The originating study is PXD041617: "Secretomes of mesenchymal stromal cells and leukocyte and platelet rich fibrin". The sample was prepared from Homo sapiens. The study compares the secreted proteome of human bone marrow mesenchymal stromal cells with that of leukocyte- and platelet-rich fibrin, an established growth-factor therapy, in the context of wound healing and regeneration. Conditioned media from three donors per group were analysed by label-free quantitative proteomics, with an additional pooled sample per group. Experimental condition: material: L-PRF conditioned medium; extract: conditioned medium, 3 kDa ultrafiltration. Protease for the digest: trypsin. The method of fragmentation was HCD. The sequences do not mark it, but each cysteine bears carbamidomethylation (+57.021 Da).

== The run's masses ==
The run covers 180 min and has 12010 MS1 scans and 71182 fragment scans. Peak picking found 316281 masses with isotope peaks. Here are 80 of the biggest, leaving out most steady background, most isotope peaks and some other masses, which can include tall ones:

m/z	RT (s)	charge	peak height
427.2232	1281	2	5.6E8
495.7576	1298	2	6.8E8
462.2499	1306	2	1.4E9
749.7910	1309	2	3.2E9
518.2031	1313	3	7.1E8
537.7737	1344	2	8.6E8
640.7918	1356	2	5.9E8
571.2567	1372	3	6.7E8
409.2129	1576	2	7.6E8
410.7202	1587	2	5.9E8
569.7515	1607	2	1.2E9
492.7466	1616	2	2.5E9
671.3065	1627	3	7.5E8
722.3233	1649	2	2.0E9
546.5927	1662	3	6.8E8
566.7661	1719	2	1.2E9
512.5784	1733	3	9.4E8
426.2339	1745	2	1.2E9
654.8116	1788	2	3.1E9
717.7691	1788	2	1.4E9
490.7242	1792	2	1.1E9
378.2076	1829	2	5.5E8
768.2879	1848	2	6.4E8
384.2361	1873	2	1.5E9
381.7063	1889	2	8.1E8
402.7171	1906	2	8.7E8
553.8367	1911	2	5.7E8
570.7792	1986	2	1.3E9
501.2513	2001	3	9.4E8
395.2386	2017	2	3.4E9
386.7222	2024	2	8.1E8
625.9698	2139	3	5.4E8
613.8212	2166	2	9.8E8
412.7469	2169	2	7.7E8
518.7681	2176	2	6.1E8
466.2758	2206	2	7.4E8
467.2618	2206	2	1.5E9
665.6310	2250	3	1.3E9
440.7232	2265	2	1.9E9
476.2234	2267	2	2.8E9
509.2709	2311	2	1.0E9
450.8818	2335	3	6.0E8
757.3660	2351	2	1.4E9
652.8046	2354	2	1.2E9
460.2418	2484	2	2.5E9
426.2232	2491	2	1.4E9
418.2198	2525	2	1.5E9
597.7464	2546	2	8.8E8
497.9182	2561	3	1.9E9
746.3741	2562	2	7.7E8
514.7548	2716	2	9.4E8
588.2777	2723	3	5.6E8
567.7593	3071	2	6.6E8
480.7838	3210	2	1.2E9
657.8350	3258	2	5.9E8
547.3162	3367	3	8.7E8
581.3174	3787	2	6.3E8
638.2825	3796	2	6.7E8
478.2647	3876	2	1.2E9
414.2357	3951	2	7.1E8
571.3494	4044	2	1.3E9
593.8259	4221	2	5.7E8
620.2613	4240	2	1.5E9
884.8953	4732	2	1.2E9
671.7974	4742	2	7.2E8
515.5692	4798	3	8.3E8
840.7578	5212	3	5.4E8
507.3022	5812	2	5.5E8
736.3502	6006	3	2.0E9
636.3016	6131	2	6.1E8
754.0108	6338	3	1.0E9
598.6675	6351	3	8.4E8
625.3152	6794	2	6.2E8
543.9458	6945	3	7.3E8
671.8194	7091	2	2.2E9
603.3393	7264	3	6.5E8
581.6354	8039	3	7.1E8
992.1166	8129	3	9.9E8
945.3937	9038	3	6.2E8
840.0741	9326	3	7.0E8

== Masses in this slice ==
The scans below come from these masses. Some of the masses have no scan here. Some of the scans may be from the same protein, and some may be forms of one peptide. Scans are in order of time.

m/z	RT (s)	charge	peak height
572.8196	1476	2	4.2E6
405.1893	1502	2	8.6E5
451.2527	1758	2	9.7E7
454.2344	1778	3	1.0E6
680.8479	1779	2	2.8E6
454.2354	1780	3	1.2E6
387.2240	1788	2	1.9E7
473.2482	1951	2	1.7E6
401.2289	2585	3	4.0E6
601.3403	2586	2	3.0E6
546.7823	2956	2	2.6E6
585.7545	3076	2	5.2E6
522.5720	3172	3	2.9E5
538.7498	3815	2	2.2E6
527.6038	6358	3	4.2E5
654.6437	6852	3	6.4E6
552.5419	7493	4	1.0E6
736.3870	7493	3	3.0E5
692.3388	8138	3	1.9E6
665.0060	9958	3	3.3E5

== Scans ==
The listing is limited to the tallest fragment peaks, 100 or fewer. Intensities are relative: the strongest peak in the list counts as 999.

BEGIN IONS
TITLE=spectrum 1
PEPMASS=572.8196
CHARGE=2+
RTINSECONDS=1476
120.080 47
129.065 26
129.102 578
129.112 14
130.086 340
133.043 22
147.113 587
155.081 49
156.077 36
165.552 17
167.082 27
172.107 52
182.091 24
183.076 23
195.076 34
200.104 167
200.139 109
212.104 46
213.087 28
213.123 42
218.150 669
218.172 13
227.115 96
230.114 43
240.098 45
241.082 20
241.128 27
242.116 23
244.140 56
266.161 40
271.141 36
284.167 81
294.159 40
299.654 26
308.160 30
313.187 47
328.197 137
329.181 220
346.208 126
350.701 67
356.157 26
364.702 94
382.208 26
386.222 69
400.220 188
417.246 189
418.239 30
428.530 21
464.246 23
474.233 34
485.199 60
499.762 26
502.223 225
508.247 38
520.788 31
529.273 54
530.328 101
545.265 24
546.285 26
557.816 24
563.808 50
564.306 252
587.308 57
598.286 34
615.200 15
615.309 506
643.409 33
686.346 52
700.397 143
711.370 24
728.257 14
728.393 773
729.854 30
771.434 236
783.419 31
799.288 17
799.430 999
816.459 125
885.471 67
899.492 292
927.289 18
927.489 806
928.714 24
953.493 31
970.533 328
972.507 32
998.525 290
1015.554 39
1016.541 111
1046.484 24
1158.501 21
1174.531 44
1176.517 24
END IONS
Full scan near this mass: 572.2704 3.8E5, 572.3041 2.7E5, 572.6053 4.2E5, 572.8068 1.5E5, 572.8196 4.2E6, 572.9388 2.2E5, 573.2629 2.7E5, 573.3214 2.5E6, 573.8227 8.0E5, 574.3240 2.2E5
Assignments: 147.113 y1+ +K, 218.150 y2+ +A, 346.208 y3+ +Q, 417.246 y4+ +A, 530.328 y5+ +L, 643.409 y6+ +I, 244.140 b2+ +SR, 502.223 b4+ +EE, 615.309 b5+ +I, 308.160 b5++, 728.393 b6+ +L, 364.702 b6++, 799.430 b7+ +A, 400.220 b7++, 927.489 b8+ +Q, 464.246 b8++, 998.525 b9+ +A, 499.762 b9++, 129.102 y1-H2O+, 130.086 y1-NH3+, 200.139 y2-H2O+, 328.197 y3-H2O+, 329.181 y3-NH3+, 520.788 y9-NH3++, 227.115 b2-NH3+, 356.157 b3-NH3+, 485.199 b4-NH3+, 598.286 b5-NH3+, 711.370 b6-NH3+, 474.233 a4+, 700.397 a6+, 771.434 a7+, 899.492 a8+, 970.533 a9+, 563.808 precursor-H2O++, 564.306 precursor-NH3++, 172.107 AQ-CO internal, 200.104 AQ internal, 271.141 AQA internal, 313.187 LAQ internal, 129.112 imm. R
Top hit: SREEILAQAK 99%

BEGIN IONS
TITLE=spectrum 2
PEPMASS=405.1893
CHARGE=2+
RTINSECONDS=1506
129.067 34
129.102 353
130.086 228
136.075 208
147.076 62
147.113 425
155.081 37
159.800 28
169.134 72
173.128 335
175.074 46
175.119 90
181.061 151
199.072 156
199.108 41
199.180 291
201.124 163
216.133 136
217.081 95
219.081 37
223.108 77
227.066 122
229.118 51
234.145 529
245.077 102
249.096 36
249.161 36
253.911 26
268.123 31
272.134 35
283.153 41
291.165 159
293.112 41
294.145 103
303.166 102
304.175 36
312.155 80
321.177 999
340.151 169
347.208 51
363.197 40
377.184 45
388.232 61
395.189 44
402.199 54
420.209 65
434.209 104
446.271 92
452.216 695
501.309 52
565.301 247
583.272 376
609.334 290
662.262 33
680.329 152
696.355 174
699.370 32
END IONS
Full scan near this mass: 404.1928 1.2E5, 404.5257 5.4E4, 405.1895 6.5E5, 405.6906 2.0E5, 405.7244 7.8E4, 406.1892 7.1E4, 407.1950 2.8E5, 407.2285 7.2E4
Assignments: 147.113 y1+ +K, 234.145 y2+ +S, 321.177 y3+ +S, 452.216 y4+ +M, 565.301 y5+ +L, 283.153 y5++, 680.329 y6+ +D, 245.077 b2+ +ED, 129.102 y1-H2O+, 130.086 y1-NH3+, 216.133 y2-H2O+, 303.166 y3-H2O+, 434.209 y4-H2O+, 227.066 b2-H2O+, 340.151 b3-H2O+, 217.081 a2+, 201.124 DL-CO internal, 219.081 MS internal, 229.118 DL internal
Top hit: EDLMSSK 99%

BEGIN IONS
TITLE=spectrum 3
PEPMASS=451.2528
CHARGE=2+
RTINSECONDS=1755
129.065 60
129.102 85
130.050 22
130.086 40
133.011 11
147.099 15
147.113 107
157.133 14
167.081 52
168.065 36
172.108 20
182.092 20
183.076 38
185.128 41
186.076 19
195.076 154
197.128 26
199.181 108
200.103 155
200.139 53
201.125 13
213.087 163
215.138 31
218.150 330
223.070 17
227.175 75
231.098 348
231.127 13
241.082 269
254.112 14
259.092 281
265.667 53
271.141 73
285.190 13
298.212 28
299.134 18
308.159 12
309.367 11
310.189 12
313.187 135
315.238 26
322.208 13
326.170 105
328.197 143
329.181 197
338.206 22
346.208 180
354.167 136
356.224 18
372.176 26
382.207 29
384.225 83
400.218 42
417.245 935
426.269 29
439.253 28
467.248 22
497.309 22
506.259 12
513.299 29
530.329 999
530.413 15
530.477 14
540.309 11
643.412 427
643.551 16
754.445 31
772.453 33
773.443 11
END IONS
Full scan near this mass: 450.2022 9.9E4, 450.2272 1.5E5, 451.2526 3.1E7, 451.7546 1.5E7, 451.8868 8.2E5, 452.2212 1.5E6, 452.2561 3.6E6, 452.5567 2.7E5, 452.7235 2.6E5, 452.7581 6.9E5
Compared with scan 1, this peptide measures about 243.13 Da lighter. Shared peaks include that scan's y1+, y2+, y3+, y4+, y5+ and y6+. Shifted by that mass: that scan's b4+ to 259.092 (b2+ here), b5+ to 372.176 (b3+ here).
Assignments: 147.113 y1+ +K, 218.150 y2+ +A, 346.208 y3+ +Q, 417.245 y4+ +A, 530.329 y5+ +L, 265.667 y5++, 643.412 y6+ +I, 322.208 y6++, 772.453 y7+ +E, 259.092 b2+ +EE, 372.176 b3+ +I, 129.102 y1-H2O+, 130.086 y1-NH3+, 200.139 y2-H2O+, 201.125 y2-NH3+, 328.197 y3-H2O+, 329.181 y3-NH3+, 400.218 y4-NH3+, 513.299 y5-NH3+, 754.445 y7-H2O+, 241.082 b2-H2O+, 354.167 b3-H2O+, 467.248 b4-H2O+, 231.098 a2+, 157.133 LA-CO internal, 172.108 AQ-CO internal, 185.128 LA internal, 199.181 IL-CO internal, 200.103 AQ internal, 227.175 IL internal, 271.141 AQA internal, 298.212 ILA internal, 313.187 LAQ internal, 384.225 LAQA internal, 426.269 ILAQ internal
Top hit: EEILAQAK 99%

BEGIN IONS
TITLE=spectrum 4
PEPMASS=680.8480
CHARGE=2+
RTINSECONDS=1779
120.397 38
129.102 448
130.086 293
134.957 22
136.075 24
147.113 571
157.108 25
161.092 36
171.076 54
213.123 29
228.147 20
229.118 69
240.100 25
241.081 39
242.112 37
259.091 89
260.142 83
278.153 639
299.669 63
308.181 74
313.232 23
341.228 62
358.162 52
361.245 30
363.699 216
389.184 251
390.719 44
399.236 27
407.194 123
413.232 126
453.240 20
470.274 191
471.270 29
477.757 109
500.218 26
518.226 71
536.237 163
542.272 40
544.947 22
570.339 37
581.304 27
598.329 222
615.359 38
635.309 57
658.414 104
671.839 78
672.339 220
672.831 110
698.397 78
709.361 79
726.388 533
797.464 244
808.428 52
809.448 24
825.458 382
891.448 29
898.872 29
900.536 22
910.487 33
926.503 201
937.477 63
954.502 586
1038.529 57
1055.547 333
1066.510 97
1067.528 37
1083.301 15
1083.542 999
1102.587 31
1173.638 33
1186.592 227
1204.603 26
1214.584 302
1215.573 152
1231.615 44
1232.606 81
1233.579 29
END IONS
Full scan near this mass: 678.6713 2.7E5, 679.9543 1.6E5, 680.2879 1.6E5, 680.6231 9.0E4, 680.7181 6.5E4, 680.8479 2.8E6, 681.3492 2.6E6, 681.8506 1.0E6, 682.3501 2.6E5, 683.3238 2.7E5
Assignments: 147.113 y1+ +K, 278.153 y2+ +M, 407.194 y3+ +E, 536.237 y4+ +E, 635.309 y5+ +V, 1204.603 y10+, 228.147 b2+ +RA, 341.228 b3+ +L, 470.274 b4+ +E, 598.329 b5+ +Q, 299.669 b5++, 726.388 b6+ +Q, 363.699 b6++, 825.458 b7+ +V, 413.232 b7++, 954.502 b8+ +E, 477.757 b8++, 1083.542 b9+ +E, 542.272 b9++, 1214.584 b10+ +M, 129.102 y1-H2O+, 130.086 y1-NH3+, 260.142 y2-H2O+, 389.184 y3-H2O+, 518.226 y4-H2O+, 1186.592 y10-H2O+, 453.240 b4-NH3+, 581.304 b5-NH3+, 709.361 b6-NH3+, 808.428 b7-NH3+, 937.477 b8-NH3+, 1066.510 b9-NH3+, 313.232 a3+, 570.339 a5+, 698.397 a6+, 797.464 a7+, 926.503 a8+, 1055.547 a9+, 671.839 precursor-H2O++, 672.339 precursor-NH3++, 229.118 VE internal, 241.081 EE-H2O internal, 259.091 EE internal, 358.162 VEE internal
Top hit: RALEQQVEEMK 99%

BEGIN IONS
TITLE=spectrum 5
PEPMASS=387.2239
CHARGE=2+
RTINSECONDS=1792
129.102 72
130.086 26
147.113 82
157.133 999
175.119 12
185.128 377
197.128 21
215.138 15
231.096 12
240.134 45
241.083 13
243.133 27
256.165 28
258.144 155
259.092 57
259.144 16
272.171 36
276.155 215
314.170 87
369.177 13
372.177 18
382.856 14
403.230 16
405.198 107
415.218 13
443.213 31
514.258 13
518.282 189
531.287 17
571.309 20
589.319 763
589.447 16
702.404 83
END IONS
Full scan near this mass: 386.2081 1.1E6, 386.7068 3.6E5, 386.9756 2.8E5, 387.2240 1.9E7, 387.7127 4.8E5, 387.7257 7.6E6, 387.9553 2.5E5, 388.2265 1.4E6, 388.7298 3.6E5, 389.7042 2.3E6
Assignments: 147.113 y1+ +K, 276.155 y2+ +E, 405.198 y3+ +E, 518.282 y4+ +L, 589.319 y5+ +A, 702.404 y6+ +L, 185.128 b2+ +AL, 256.165 b3+ +A, 129.102 y1-H2O+, 130.086 y1-NH3+, 258.144 y2-H2O+, 571.309 y5-H2O+, 157.133 a2+, 215.138 LE-CO internal, 231.096 EE-CO internal, 241.083 EE-H2O internal, 243.133 LE internal, 259.092 EE internal, 314.170 ALE internal, 372.177 LEE internal, 443.213 ALEE internal
Top hit: ALALEEK 99%

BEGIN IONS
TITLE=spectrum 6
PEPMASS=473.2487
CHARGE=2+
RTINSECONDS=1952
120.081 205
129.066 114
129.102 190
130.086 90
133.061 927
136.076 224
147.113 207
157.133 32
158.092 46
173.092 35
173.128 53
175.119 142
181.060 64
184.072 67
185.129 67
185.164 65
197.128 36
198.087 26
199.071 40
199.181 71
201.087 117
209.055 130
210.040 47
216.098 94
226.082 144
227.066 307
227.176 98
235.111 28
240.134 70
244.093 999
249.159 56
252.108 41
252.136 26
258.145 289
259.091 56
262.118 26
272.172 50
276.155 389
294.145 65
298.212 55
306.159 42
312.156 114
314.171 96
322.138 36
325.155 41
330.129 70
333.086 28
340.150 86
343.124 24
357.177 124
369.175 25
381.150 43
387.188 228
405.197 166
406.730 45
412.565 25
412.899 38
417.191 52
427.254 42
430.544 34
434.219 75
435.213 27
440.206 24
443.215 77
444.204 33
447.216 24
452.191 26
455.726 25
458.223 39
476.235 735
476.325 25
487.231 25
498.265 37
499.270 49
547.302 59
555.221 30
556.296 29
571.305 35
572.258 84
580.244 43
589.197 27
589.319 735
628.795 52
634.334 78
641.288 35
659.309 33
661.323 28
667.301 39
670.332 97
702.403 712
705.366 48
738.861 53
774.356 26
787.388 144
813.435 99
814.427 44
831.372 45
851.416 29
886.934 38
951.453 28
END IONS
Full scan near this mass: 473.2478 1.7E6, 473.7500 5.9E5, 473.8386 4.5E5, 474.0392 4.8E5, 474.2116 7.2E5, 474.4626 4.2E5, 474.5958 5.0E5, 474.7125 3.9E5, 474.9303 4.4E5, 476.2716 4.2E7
Assignments: 147.113 y1+ +K, 276.155 y2+ +E, 405.197 y3+ +E, 476.235 y4+ +A, 589.319 y5+ +L, 702.403 y6+ +L, 244.093 b2+ +DQ, 357.177 b3+ +L, 129.102 y1-H2O+, 130.086 y1-NH3+, 258.145 y2-H2O+, 387.188 y3-H2O+, 458.223 y4-H2O+, 571.305 y5-H2O+, 813.435 y7-NH3+, 406.730 y7-H2O++, 226.082 b2-H2O+, 227.066 b2-NH3+, 340.150 b3-NH3+, 216.098 a2+, 157.133 LA-CO internal, 173.092 AE-CO internal, 185.129 LA internal, 199.181 LL-CO internal, 201.087 AE internal, 227.176 LL internal, 259.091 EE internal, 298.212 LLA internal, 314.171 LAE internal, 330.129 AEE internal, 427.254 LLAE internal, 443.215 LAEE internal
Top hit: DQLLAEEK 99%

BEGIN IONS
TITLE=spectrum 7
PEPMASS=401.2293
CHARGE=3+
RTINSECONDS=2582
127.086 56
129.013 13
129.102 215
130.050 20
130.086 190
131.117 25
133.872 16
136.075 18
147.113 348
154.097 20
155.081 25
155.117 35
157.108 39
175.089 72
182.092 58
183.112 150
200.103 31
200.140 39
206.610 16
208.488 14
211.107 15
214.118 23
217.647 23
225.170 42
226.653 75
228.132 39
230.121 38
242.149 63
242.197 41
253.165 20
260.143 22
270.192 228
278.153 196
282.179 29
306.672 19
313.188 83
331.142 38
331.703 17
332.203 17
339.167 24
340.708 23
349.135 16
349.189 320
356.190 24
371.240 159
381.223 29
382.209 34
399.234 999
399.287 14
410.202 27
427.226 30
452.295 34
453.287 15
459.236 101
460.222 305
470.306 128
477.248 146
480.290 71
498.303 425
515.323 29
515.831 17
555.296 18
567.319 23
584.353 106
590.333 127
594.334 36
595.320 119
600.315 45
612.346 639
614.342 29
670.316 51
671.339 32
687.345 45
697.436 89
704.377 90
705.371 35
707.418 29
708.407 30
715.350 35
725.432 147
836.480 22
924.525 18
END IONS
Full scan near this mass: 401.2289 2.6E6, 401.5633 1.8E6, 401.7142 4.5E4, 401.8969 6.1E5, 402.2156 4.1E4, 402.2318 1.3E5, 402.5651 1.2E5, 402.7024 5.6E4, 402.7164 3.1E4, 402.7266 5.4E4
Assignments: 147.113 y1+ +K, 278.153 y2+ +M, 349.189 y3+ +A, 477.248 y4+ +Q, 590.333 y5+ +L, 704.377 y6+ +N, 270.192 b2+ +RL, 399.234 b3+ +E, 498.303 b4+ +V, 612.346 b5+ +N, 725.432 b6+ +L, 924.525 b8+ +QA, 129.102 y1-H2O+, 130.086 y1-NH3+, 260.143 y2-H2O+, 459.236 y4-H2O+, 460.222 y4-NH3+, 687.345 y6-NH3+, 253.165 b2-NH3+, 127.086 b2-NH3++, 381.223 b3-H2O+, 382.209 b3-NH3+, 480.290 b4-H2O+, 594.334 b5-H2O+, 595.320 b5-NH3+, 707.418 b6-H2O+, 708.407 b6-NH3+, 242.197 a2+, 371.240 a3+, 470.306 a4+, 584.353 a5+, 697.436 a6+, 200.103 QA internal, 200.140 NL-CO internal, 214.118 VN internal, 228.132 NL internal, 242.149 LQ internal, 313.188 LQA internal, 331.142 QAM internal, 356.190 NLQ internal, 427.226 NLQA internal
Top hit: RLEVNLQAMK 99%

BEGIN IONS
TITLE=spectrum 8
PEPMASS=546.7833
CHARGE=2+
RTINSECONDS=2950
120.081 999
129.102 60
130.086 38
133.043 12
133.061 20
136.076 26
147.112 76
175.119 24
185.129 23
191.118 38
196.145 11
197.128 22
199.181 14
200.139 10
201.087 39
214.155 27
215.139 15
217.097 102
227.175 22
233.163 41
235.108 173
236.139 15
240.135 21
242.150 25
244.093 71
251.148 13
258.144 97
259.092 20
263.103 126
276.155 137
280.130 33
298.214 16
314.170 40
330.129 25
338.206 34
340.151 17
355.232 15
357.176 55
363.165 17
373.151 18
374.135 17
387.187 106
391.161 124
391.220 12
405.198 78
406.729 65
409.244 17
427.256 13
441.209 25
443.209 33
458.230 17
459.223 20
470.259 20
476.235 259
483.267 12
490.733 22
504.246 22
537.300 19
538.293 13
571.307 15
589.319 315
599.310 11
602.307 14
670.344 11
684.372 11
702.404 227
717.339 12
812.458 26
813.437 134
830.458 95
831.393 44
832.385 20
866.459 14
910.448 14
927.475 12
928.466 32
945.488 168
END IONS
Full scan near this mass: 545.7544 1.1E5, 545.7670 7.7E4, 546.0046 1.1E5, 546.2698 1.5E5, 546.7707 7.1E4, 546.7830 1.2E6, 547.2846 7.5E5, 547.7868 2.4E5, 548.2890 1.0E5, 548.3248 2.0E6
Against scan 6, the neutral mass is about 147.07 Da heavier. The peaks in common include that scan's y1+, y2+, y3+, y4+, y5+ and y6+. Shifted by that mass: that scan's b2+ to 391.161 (b3+ here), b3+ to 504.246 (b4+ here).
Assignments: 147.112 y1+ +K, 276.155 y2+ +E, 405.198 y3+ +E, 476.235 y4+ +A, 589.319 y5+ +L, 702.404 y6+ +L, 830.458 y7+ +Q, 945.488 y8+ +D, 263.103 b2+ +FD, 391.161 b3+ +Q, 504.246 b4+ +L, 129.102 y1-H2O+, 130.086 y1-NH3+, 258.144 y2-H2O+, 387.187 y3-H2O+, 571.307 y5-H2O+, 812.458 y7-H2O+, 813.437 y7-NH3+, 406.729 y7-H2O++, 927.475 y8-H2O+, 928.466 y8-NH3+, 373.151 b3-H2O+, 374.135 b3-NH3+, 235.108 a2+, 363.165 a3+, 185.129 LA internal, 199.181 LL-CO internal, 201.087 AE internal, 214.155 QL-CO internal, 227.175 LL internal, 242.150 QL internal, 244.093 DQ internal, 259.092 EE internal, 298.214 LLA internal, 314.170 LAE internal, 330.129 AEE internal, 355.232 QLL internal, 357.176 DQL internal, 427.256 LLAE internal, 470.259 DQLL internal, 120.081 imm. F
Top hit: FDQLLAEEK 99%

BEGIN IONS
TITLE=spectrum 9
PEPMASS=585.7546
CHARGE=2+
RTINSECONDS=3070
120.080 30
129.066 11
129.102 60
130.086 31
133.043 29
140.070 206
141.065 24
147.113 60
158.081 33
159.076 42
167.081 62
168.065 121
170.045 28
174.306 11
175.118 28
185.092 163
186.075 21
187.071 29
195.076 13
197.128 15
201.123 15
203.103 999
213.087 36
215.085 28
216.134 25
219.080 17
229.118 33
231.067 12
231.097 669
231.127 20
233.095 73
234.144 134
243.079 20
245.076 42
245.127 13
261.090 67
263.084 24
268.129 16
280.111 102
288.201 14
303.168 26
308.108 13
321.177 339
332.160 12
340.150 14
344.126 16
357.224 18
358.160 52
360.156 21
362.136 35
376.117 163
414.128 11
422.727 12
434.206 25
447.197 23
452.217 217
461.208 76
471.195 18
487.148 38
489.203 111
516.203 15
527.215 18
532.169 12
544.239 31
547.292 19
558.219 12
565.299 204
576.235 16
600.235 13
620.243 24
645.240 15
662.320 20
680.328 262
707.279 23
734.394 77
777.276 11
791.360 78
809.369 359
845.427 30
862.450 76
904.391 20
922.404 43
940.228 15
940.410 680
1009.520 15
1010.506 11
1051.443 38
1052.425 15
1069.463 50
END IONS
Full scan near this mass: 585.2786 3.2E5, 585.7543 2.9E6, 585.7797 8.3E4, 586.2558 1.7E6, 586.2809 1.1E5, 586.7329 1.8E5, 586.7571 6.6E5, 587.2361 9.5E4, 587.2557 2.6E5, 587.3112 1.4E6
Against scan 2, this peptide measures about 361.13 Da heavier. Shared peaks include that scan's y1+, y2+, y3+, y4+, y5+ and y6+.
Assignments: 147.113 y1+ +K, 234.144 y2+ +S, 321.177 y3+ +S, 452.217 y4+ +M, 565.299 y5+ +L, 680.328 y6+ +D, 809.369 y7+ +E, 940.410 y8+ +M, 231.097 b2+ +TE, 362.136 b3+ +M, 129.102 y1-H2O+, 130.086 y1-NH3+, 216.134 y2-H2O+, 303.168 y3-H2O+, 434.206 y4-H2O+, 547.292 y5-H2O+, 662.320 y6-H2O+, 791.360 y7-H2O+, 922.404 y8-H2O+, 1051.443 y9-H2O+, 1052.425 y9-NH3+, 213.087 b2-H2O+, 344.126 b3-H2O+, 203.103 a2+, 201.123 DL-CO internal, 219.080 MS internal, 229.118 DL internal, 233.095 EM-CO internal, 243.079 EM-H2O internal, 245.076 ED internal, 261.090 EM internal, 340.150 EDL-H2O internal, 358.160 EDL internal, 360.156 DLM internal, 376.117 MED internal, 489.203 MEDL internal
Top hit: TEMEDLMSSK 99%

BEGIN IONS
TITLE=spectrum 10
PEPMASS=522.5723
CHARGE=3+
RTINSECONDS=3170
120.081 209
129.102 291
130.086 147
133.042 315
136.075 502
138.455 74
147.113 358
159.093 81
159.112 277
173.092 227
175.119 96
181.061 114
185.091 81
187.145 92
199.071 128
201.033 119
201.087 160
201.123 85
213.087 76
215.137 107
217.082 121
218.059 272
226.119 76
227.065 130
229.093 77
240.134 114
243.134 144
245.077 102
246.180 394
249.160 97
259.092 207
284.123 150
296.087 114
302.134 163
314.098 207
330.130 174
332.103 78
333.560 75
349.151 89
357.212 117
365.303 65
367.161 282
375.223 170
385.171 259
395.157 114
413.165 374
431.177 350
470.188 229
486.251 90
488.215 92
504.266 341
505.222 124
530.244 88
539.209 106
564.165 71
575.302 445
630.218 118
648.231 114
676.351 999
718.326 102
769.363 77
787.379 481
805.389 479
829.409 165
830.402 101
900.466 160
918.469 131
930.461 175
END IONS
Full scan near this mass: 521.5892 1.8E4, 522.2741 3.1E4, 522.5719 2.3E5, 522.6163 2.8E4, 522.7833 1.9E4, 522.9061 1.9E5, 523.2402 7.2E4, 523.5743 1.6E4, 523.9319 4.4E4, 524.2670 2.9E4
Assignments: 147.113 y1+ +K, 246.180 y2+ +V, 375.223 y3+ +E, 504.266 y4+ +E, 575.302 y5+ +A, 676.351 y6+ +T, 805.389 y7+ +E, 918.469 y8+ +L, 245.077 b2+ +ED, 332.103 b3+ +S, 431.177 b4+ +V, 648.231 b6+ +GC, 129.102 y1-H2O+, 130.086 y1-NH3+, 357.212 y3-H2O+, 486.251 y4-H2O+, 787.379 y7-H2O+, 900.466 y8-H2O+, 227.065 b2-H2O+, 314.098 b3-H2O+, 413.165 b4-H2O+, 470.188 b5-H2O+, 630.218 b6-H2O+, 217.082 a2+, 173.092 TA internal, 201.087 AE internal, 215.137 LE-CO internal, 218.059 GC internal, 243.134 LE internal, 259.092 EE internal, 284.123 DSV-H2O internal, 302.134 DSV internal, 330.130 AEE internal, 133.042 imm. C(cam)
Top hit: EDSVGCLETAEEVK 99%

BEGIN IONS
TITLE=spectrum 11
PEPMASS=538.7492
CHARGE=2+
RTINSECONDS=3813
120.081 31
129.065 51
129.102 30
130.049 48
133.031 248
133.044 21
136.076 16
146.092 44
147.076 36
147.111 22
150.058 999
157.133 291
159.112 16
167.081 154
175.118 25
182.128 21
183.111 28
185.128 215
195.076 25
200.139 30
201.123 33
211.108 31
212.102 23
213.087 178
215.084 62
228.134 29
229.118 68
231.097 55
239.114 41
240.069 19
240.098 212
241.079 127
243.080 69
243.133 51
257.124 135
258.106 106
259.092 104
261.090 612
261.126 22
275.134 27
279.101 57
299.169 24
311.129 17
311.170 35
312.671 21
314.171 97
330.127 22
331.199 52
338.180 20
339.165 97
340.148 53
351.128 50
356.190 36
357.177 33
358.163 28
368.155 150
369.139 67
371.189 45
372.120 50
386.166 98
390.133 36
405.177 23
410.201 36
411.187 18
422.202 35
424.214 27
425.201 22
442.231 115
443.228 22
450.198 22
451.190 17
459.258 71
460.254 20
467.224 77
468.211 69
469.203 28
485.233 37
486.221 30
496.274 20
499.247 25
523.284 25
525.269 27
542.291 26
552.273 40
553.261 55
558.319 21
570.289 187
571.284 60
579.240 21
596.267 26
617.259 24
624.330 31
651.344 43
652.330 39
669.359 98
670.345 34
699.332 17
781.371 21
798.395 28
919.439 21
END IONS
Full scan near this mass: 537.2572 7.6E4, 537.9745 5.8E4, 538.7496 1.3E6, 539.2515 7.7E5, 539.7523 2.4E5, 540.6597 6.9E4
Assignments: 150.058 y1+ +M, 279.101 y2+ +E, 185.128 b2+ +AL, 314.171 b3+ +E, 442.231 b4+ +Q, 570.289 b5+ +Q, 669.359 b6+ +V, 798.395 b7+ +E, 261.090 y2-H2O+, 390.133 y3-H2O+, 617.259 y5-H2O+, 424.214 b4-H2O+, 425.201 b4-NH3+, 552.273 b5-H2O+, 553.261 b5-NH3+, 651.344 b6-H2O+, 652.330 b6-NH3+, 781.371 b7-NH3+, 157.133 a2+, 542.291 a5+, 200.139 QV-CO internal, 201.123 VE-CO internal, 211.108 VE-H2O internal, 228.134 QV internal, 229.118 VE internal, 231.097 EE-CO internal, 240.098 EQ-H2O internal, 243.133 LE internal, 257.124 QQ internal, 258.106 EQ internal, 259.092 EE internal, 339.165 QVE-H2O internal, 340.148 VEE-H2O internal, 357.177 QVE internal, 358.163 VEE internal, 368.155 EQQ-H2O internal, 386.166 EQQ internal, 485.233 EQQV internal, 486.221 QVEE internal, 499.247 LEQQ internal
Top hit: ALEQQVEEM 99%

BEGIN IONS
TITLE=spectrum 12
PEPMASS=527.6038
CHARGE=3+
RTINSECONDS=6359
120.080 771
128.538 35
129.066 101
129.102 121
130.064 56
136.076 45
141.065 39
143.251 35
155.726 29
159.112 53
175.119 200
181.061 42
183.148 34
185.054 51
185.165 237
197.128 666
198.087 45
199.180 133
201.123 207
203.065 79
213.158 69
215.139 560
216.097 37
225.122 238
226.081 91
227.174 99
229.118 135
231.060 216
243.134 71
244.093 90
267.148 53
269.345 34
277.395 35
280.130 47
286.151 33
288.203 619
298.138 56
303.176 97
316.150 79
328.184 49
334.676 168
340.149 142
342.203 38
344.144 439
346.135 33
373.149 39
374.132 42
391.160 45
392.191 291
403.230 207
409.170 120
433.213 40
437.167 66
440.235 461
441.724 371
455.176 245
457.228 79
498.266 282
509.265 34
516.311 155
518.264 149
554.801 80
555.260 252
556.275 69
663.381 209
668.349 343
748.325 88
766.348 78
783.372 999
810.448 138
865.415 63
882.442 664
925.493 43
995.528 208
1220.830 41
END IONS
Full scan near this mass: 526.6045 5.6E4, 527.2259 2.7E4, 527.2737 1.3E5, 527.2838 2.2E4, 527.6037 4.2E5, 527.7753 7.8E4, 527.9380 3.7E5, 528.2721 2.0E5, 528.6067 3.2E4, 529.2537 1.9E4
Assignments: 175.119 y1+ +R, 303.176 y2+ +Q, 440.235 y3+ +H, 555.260 y4+ +D, 668.349 y5+ +L, 334.676 y5++, 783.372 y6+ +D, 392.191 y6++, 882.442 y7+ +V, 441.724 y7++, 995.528 y8+ +L, 498.266 y8++, 243.134 b2+ +EL, 286.151 y2-NH3+, 766.348 y6-NH3+, 865.415 y7-NH3+, 433.213 y7-NH3++, 225.122 b2-H2O+, 340.149 b3-H2O+, 455.176 b4-H2O+, 215.139 a2+, 185.165 LV-CO internal, 199.180 LL-CO internal, 201.123 LD-CO internal, 203.065 DD-CO internal, 213.158 LV internal, 227.174 LL internal, 229.118 LD internal, 231.060 DD internal, 328.184 LVD internal, 342.203 DLL internal, 344.144 LDD internal, 457.228 LDDL internal
Top hit: ELDDLLVDLDHQR 99%

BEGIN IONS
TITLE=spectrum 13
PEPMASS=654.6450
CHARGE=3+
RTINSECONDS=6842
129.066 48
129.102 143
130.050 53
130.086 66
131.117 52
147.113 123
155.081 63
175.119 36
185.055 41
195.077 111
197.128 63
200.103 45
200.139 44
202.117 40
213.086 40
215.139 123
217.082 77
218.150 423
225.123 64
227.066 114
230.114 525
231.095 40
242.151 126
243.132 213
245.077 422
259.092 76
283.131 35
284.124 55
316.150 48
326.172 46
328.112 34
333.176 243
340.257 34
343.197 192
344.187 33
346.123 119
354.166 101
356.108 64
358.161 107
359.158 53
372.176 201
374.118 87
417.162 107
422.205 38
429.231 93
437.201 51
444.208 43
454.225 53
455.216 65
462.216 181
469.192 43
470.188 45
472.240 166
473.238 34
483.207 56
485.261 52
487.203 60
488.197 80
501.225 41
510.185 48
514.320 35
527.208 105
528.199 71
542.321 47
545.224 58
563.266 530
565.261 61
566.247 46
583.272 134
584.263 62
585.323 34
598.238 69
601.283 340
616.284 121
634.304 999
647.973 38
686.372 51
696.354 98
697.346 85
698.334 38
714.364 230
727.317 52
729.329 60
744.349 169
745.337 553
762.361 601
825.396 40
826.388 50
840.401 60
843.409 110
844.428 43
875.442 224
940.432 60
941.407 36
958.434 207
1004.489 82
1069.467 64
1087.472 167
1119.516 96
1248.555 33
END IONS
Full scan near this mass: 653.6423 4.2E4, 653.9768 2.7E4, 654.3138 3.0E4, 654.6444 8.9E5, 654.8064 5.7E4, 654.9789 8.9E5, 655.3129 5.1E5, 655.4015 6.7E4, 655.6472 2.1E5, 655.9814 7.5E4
Assignments: 147.113 y1+ +K, 218.150 y2+ +A, 333.176 y3+ +D, 462.216 y4+ +E, 563.266 y5+ +T, 634.304 y6+ +A, 762.361 y7+ +Q, 875.442 y8+ +L, 1004.489 y9+ +E, 1119.516 y10+ +D, 1248.555 y11+ +E, 230.114 b2+ +TQ, 343.197 b3+ +L, 472.240 b4+ +E, 601.283 b5+ +E, 714.364 b6+ +L, 843.409 b7+ +E, 958.434 b8+ +D, 1087.472 b9+ +E, 129.102 y1-H2O+, 130.086 y1-NH3+, 200.139 y2-H2O+, 316.150 y3-NH3+, 444.208 y4-H2O+, 744.349 y7-H2O+, 745.337 y7-NH3+, 213.086 b2-NH3+, 326.172 b3-NH3+, 454.225 b4-H2O+, 455.216 b4-NH3+, 583.272 b5-H2O+, 696.354 b6-H2O+, 697.346 b6-NH3+, 825.396 b7-H2O+, 826.388 b7-NH3+, 940.432 b8-H2O+, 941.407 b8-NH3+, 1069.467 b9-H2O+, 202.117 a2+, 686.372 a6+, 200.103 QA internal, 215.139 LE-CO internal, 217.082 ED-CO internal, 225.123 LE-H2O internal, 227.066 ED-H2O internal, 231.095 TE internal, 242.151 QL internal, 243.132 LE internal, 245.077 ED internal, 259.092 EE internal, 328.112 TED-H2O internal, 346.123 TED internal, 354.166 LEE-H2O internal, 356.108 EDE-H2O internal, 358.161 LED internal, 372.176 LEE internal, 374.118 EDE internal, 417.162 ATED internal, 485.261 LEEL internal, 487.203 ELED internal
Top hit: TQLEELEDELQATEDAK 95%

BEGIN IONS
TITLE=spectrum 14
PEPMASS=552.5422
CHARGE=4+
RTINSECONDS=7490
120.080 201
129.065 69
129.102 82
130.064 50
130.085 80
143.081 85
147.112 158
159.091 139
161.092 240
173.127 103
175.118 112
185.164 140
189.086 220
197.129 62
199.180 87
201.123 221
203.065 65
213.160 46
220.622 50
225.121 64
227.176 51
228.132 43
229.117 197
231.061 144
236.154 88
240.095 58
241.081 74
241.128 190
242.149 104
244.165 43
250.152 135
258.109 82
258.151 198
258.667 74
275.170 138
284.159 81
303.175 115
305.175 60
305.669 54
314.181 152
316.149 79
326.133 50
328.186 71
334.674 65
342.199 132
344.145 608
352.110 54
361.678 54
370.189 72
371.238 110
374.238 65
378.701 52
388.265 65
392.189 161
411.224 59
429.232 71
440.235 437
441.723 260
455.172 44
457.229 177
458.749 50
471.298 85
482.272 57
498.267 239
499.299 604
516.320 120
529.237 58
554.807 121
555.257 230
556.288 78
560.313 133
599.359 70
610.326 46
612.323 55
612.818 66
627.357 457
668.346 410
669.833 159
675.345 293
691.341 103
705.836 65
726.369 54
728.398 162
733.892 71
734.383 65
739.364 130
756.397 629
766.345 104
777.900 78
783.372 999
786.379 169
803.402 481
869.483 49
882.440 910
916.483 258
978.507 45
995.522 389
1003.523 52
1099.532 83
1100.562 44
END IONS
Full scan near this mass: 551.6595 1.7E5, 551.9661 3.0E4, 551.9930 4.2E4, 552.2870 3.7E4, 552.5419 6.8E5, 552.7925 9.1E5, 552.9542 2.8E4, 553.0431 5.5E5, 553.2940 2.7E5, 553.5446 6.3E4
Relative to scan 12, the neutral mass is about 626.35 Da heavier. Recurring here: that scan's y5+, y5++, y6+, y6++, y7+, y7++, y8+ and y8++. Moved by the same mass: that scan's b2+ to 869.483 (b7+ here).
Assignments: 175.118 y1+ +R, 303.175 y2+ +Q, 440.235 y3+ +H, 220.622 y3++, 555.257 y4+ +D, 668.346 y5+ +L, 334.674 y5++, 783.372 y6+ +D, 392.189 y6++, 882.440 y7+ +V, 441.723 y7++, 995.522 y8+ +L, 498.267 y8++, 554.807 y9++ +L, 612.323 y10++ +D, 669.833 y11++ +D, 726.369 y12++ +L, 258.151 b2+ +TR, 371.238 b3+ +L, 499.299 b4+ +Q, 250.152 b4++, 627.357 b5+ +Q, 314.181 b5++, 756.397 b6+ +E, 378.701 b6++, 869.483 b7+ +L, 1099.532 b9+ +DD, 766.345 y6-NH3+, 978.507 y8-NH3+, 241.128 b2-NH3+, 482.272 b4-NH3+, 610.326 b5-NH3+, 305.175 b5-H2O++, 305.669 b5-NH3++, 739.364 b6-NH3+, 370.189 b6-NH3++, 471.298 a4+, 599.359 a5+, 728.398 a6+, 185.164 LV-CO internal, 199.180 LL-CO internal, 201.123 LD-CO internal, 203.065 DD-CO internal, 213.160 LV internal, 227.176 LL internal, 229.117 LD internal, 231.061 DD internal, 240.095 QE-H2O internal, 242.149 LQ internal, 258.109 QE internal, 328.186 LVD internal, 342.199 DLL internal, 344.145 LDD internal, 457.229 LDDL internal
Top hit: TRLQQELDDLLVDLDHQR 99%

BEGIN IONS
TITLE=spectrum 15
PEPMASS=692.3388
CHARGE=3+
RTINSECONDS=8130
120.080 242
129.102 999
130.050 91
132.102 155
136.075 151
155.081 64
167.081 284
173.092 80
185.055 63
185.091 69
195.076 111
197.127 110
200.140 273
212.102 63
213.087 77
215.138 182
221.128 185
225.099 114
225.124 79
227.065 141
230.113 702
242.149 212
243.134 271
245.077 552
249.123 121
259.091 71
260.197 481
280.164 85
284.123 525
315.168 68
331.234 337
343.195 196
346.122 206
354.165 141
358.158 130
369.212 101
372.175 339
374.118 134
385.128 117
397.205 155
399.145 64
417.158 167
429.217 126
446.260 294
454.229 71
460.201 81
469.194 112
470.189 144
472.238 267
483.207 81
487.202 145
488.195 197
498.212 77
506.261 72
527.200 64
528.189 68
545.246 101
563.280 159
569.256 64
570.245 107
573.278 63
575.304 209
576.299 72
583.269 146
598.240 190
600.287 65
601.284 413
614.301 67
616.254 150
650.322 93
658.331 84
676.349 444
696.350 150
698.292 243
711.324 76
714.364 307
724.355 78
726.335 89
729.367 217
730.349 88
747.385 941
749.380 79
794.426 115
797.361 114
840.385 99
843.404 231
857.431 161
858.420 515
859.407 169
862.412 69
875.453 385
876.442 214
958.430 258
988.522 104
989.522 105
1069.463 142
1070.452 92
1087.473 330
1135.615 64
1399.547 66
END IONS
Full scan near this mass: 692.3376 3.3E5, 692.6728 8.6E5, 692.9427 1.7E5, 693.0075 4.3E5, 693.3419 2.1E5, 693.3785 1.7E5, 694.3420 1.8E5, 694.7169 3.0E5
Relative to scan 13, this peptide measures about 113.08 Da heavier. Recurring here: scan 13's b2+, b3+, b4+, b5+, b6+, b7+, b8+ and b9+. Moved by the same mass: that scan's y1+ to 260.197 (y2+ here), y2+ to 331.234 (y3+ here), y3+ to 446.260 (y4+ here), y4+ to 575.304 (y5+ here), y5+ to 676.349 (y6+ here).
Assignments: 132.102 y1+ +L, 260.197 y2+ +K, 331.234 y3+ +A, 446.260 y4+ +D, 575.304 y5+ +E, 676.349 y6+ +T, 747.385 y7+ +A, 875.453 y8+ +Q, 988.522 y9+ +L, 230.113 b2+ +TQ, 343.195 b3+ +L, 472.238 b4+ +E, 601.284 b5+ +E, 714.364 b6+ +L, 843.404 b7+ +E, 958.430 b8+ +D, 1087.473 b9+ +E, 658.331 y6-H2O+, 729.367 y7-H2O+, 730.349 y7-NH3+, 857.431 y8-H2O+, 858.420 y8-NH3+, 429.217 y8-H2O++, 212.102 b2-H2O+, 213.087 b2-NH3+, 454.229 b4-H2O+, 583.269 b5-H2O+, 696.350 b6-H2O+, 1069.463 b9-H2O+, 1070.452 b9-NH3+, 155.081 AT-H2O internal, 173.092 AT internal, 200.140 AK internal, 215.138 LE-CO internal, 225.124 LE-H2O internal, 227.065 ED-H2O internal, 242.149 QL internal, 243.134 LE internal, 245.077 ED internal, 259.091 EE internal, 315.168 DAK internal, 346.122 TED internal, 354.165 LEE-H2O internal, 358.158 LED internal, 372.175 LEE internal, 374.118 EDE internal, 417.158 ATED internal, 487.202 ELED internal, 989.522 y9+ 13C
Top hit: TQLEELEDELQATEDAKL 99%

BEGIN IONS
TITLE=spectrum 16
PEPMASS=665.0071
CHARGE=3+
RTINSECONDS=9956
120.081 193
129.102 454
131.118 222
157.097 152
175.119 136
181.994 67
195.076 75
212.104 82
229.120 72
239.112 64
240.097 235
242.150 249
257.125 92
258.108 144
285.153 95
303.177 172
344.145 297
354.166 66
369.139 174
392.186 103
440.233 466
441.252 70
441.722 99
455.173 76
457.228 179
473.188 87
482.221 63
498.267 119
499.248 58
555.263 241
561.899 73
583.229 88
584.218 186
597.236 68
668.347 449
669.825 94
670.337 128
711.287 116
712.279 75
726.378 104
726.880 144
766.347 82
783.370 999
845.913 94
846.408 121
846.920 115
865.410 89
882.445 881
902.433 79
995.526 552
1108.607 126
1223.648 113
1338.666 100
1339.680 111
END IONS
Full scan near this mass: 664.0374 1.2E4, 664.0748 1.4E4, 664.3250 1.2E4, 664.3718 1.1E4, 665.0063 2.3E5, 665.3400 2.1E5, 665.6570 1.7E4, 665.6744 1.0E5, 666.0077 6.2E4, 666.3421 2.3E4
Compared with scan 14, the neutral mass is about 214.14 Da lighter. Recurring here: scan 14's y6+, y6++, y7+, y7++, y8+, y8++, y11++ and y12++. Shifted by that mass: that scan's b3+ to 157.097 (b1+ here), b4+ to 285.153 (b2+ here).
Assignments: 175.119 y1+ +R, 303.177 y2+ +Q, 440.233 y3+ +H, 555.263 y4+ +D, 668.347 y5+ +L, 783.370 y6+ +D, 392.186 y6++, 882.445 y7+ +V, 441.722 y7++, 995.526 y8+ +L, 498.267 y8++, 1108.607 y9+ +L, 1223.648 y10+ +D, 1338.666 y11+ +D, 669.825 y11++, 726.378 y12++ +L, 157.097 b1+ +(carb)-L, 285.153 b2+ +Q, 845.913 b14++, 766.347 y6-NH3+, 865.410 y7-NH3+, 846.408 y14-NH3++, 129.102 a1+, 229.120 LD internal, 240.097 QE-H2O internal, 257.125 QQ internal, 258.108 QE internal, 344.145 LDD internal, 457.228 LDDL internal, 473.188 ELDD internal, 499.248 QQEL internal, 726.880 y12++ 13C, 1339.680 y11+ 13C
Top hit: (carb)-LQQELDDLLVDLDHQR 85%

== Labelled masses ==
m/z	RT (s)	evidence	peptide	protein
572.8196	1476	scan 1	SREEILAQAK	MYH9
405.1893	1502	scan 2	EDLMSSK	MYH9 (or a close relative)
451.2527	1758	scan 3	EEILAQAK	MYH9
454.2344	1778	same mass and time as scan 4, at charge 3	RALEQQVEEMK	MYH9
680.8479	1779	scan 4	RALEQQVEEMK	MYH9
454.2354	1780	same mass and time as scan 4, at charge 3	RALEQQVEEMK	MYH9
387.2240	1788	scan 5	ALALEEK	MYH9
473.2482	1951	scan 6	DQLLAEEK	MYH9 (or a close relative)
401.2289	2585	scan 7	RLEVNLQAMK	MYH9
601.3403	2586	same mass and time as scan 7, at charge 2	RLEVNLQAMK	MYH9
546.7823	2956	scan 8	FDQLLAEEK	MYH9 (or a close relative)
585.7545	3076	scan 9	TEMEDLMSSK	MYH9
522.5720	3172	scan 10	EDSVGCLETAEEVK	MYH9
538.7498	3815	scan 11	ALEQQVEEM	MYH9 (or a close relative)
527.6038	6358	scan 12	ELDDLLVDLDHQR	MYH9
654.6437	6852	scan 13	TQLEELEDELQATEDAK	MYH9 (or a close relative)
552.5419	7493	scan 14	TRLQQELDDLLVDLDHQR	MYH9
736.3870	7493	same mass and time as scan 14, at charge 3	TRLQQELDDLLVDLDHQR	MYH9
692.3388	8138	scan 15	TQLEELEDELQATEDAKL	MYH9 (or a close relative)
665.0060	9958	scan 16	(carb)-LQQELDDLLVDLDHQR	MYH9

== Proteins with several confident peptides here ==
- Scans 1, 2, 3, 4, 5, 6, 7, 8, 9, 10, 11, 12, 13, 14, 15 and 16: 16 peptides of Myosin-9 (MYH9, P35579). These scans cover residues 1374-1387, 1416-1433, 1446-1454, 1504-1513, 1528-1566, 1660-1669 and 1718-1724 of its 1960 residues. 6 of the peptides could also come from a close relative.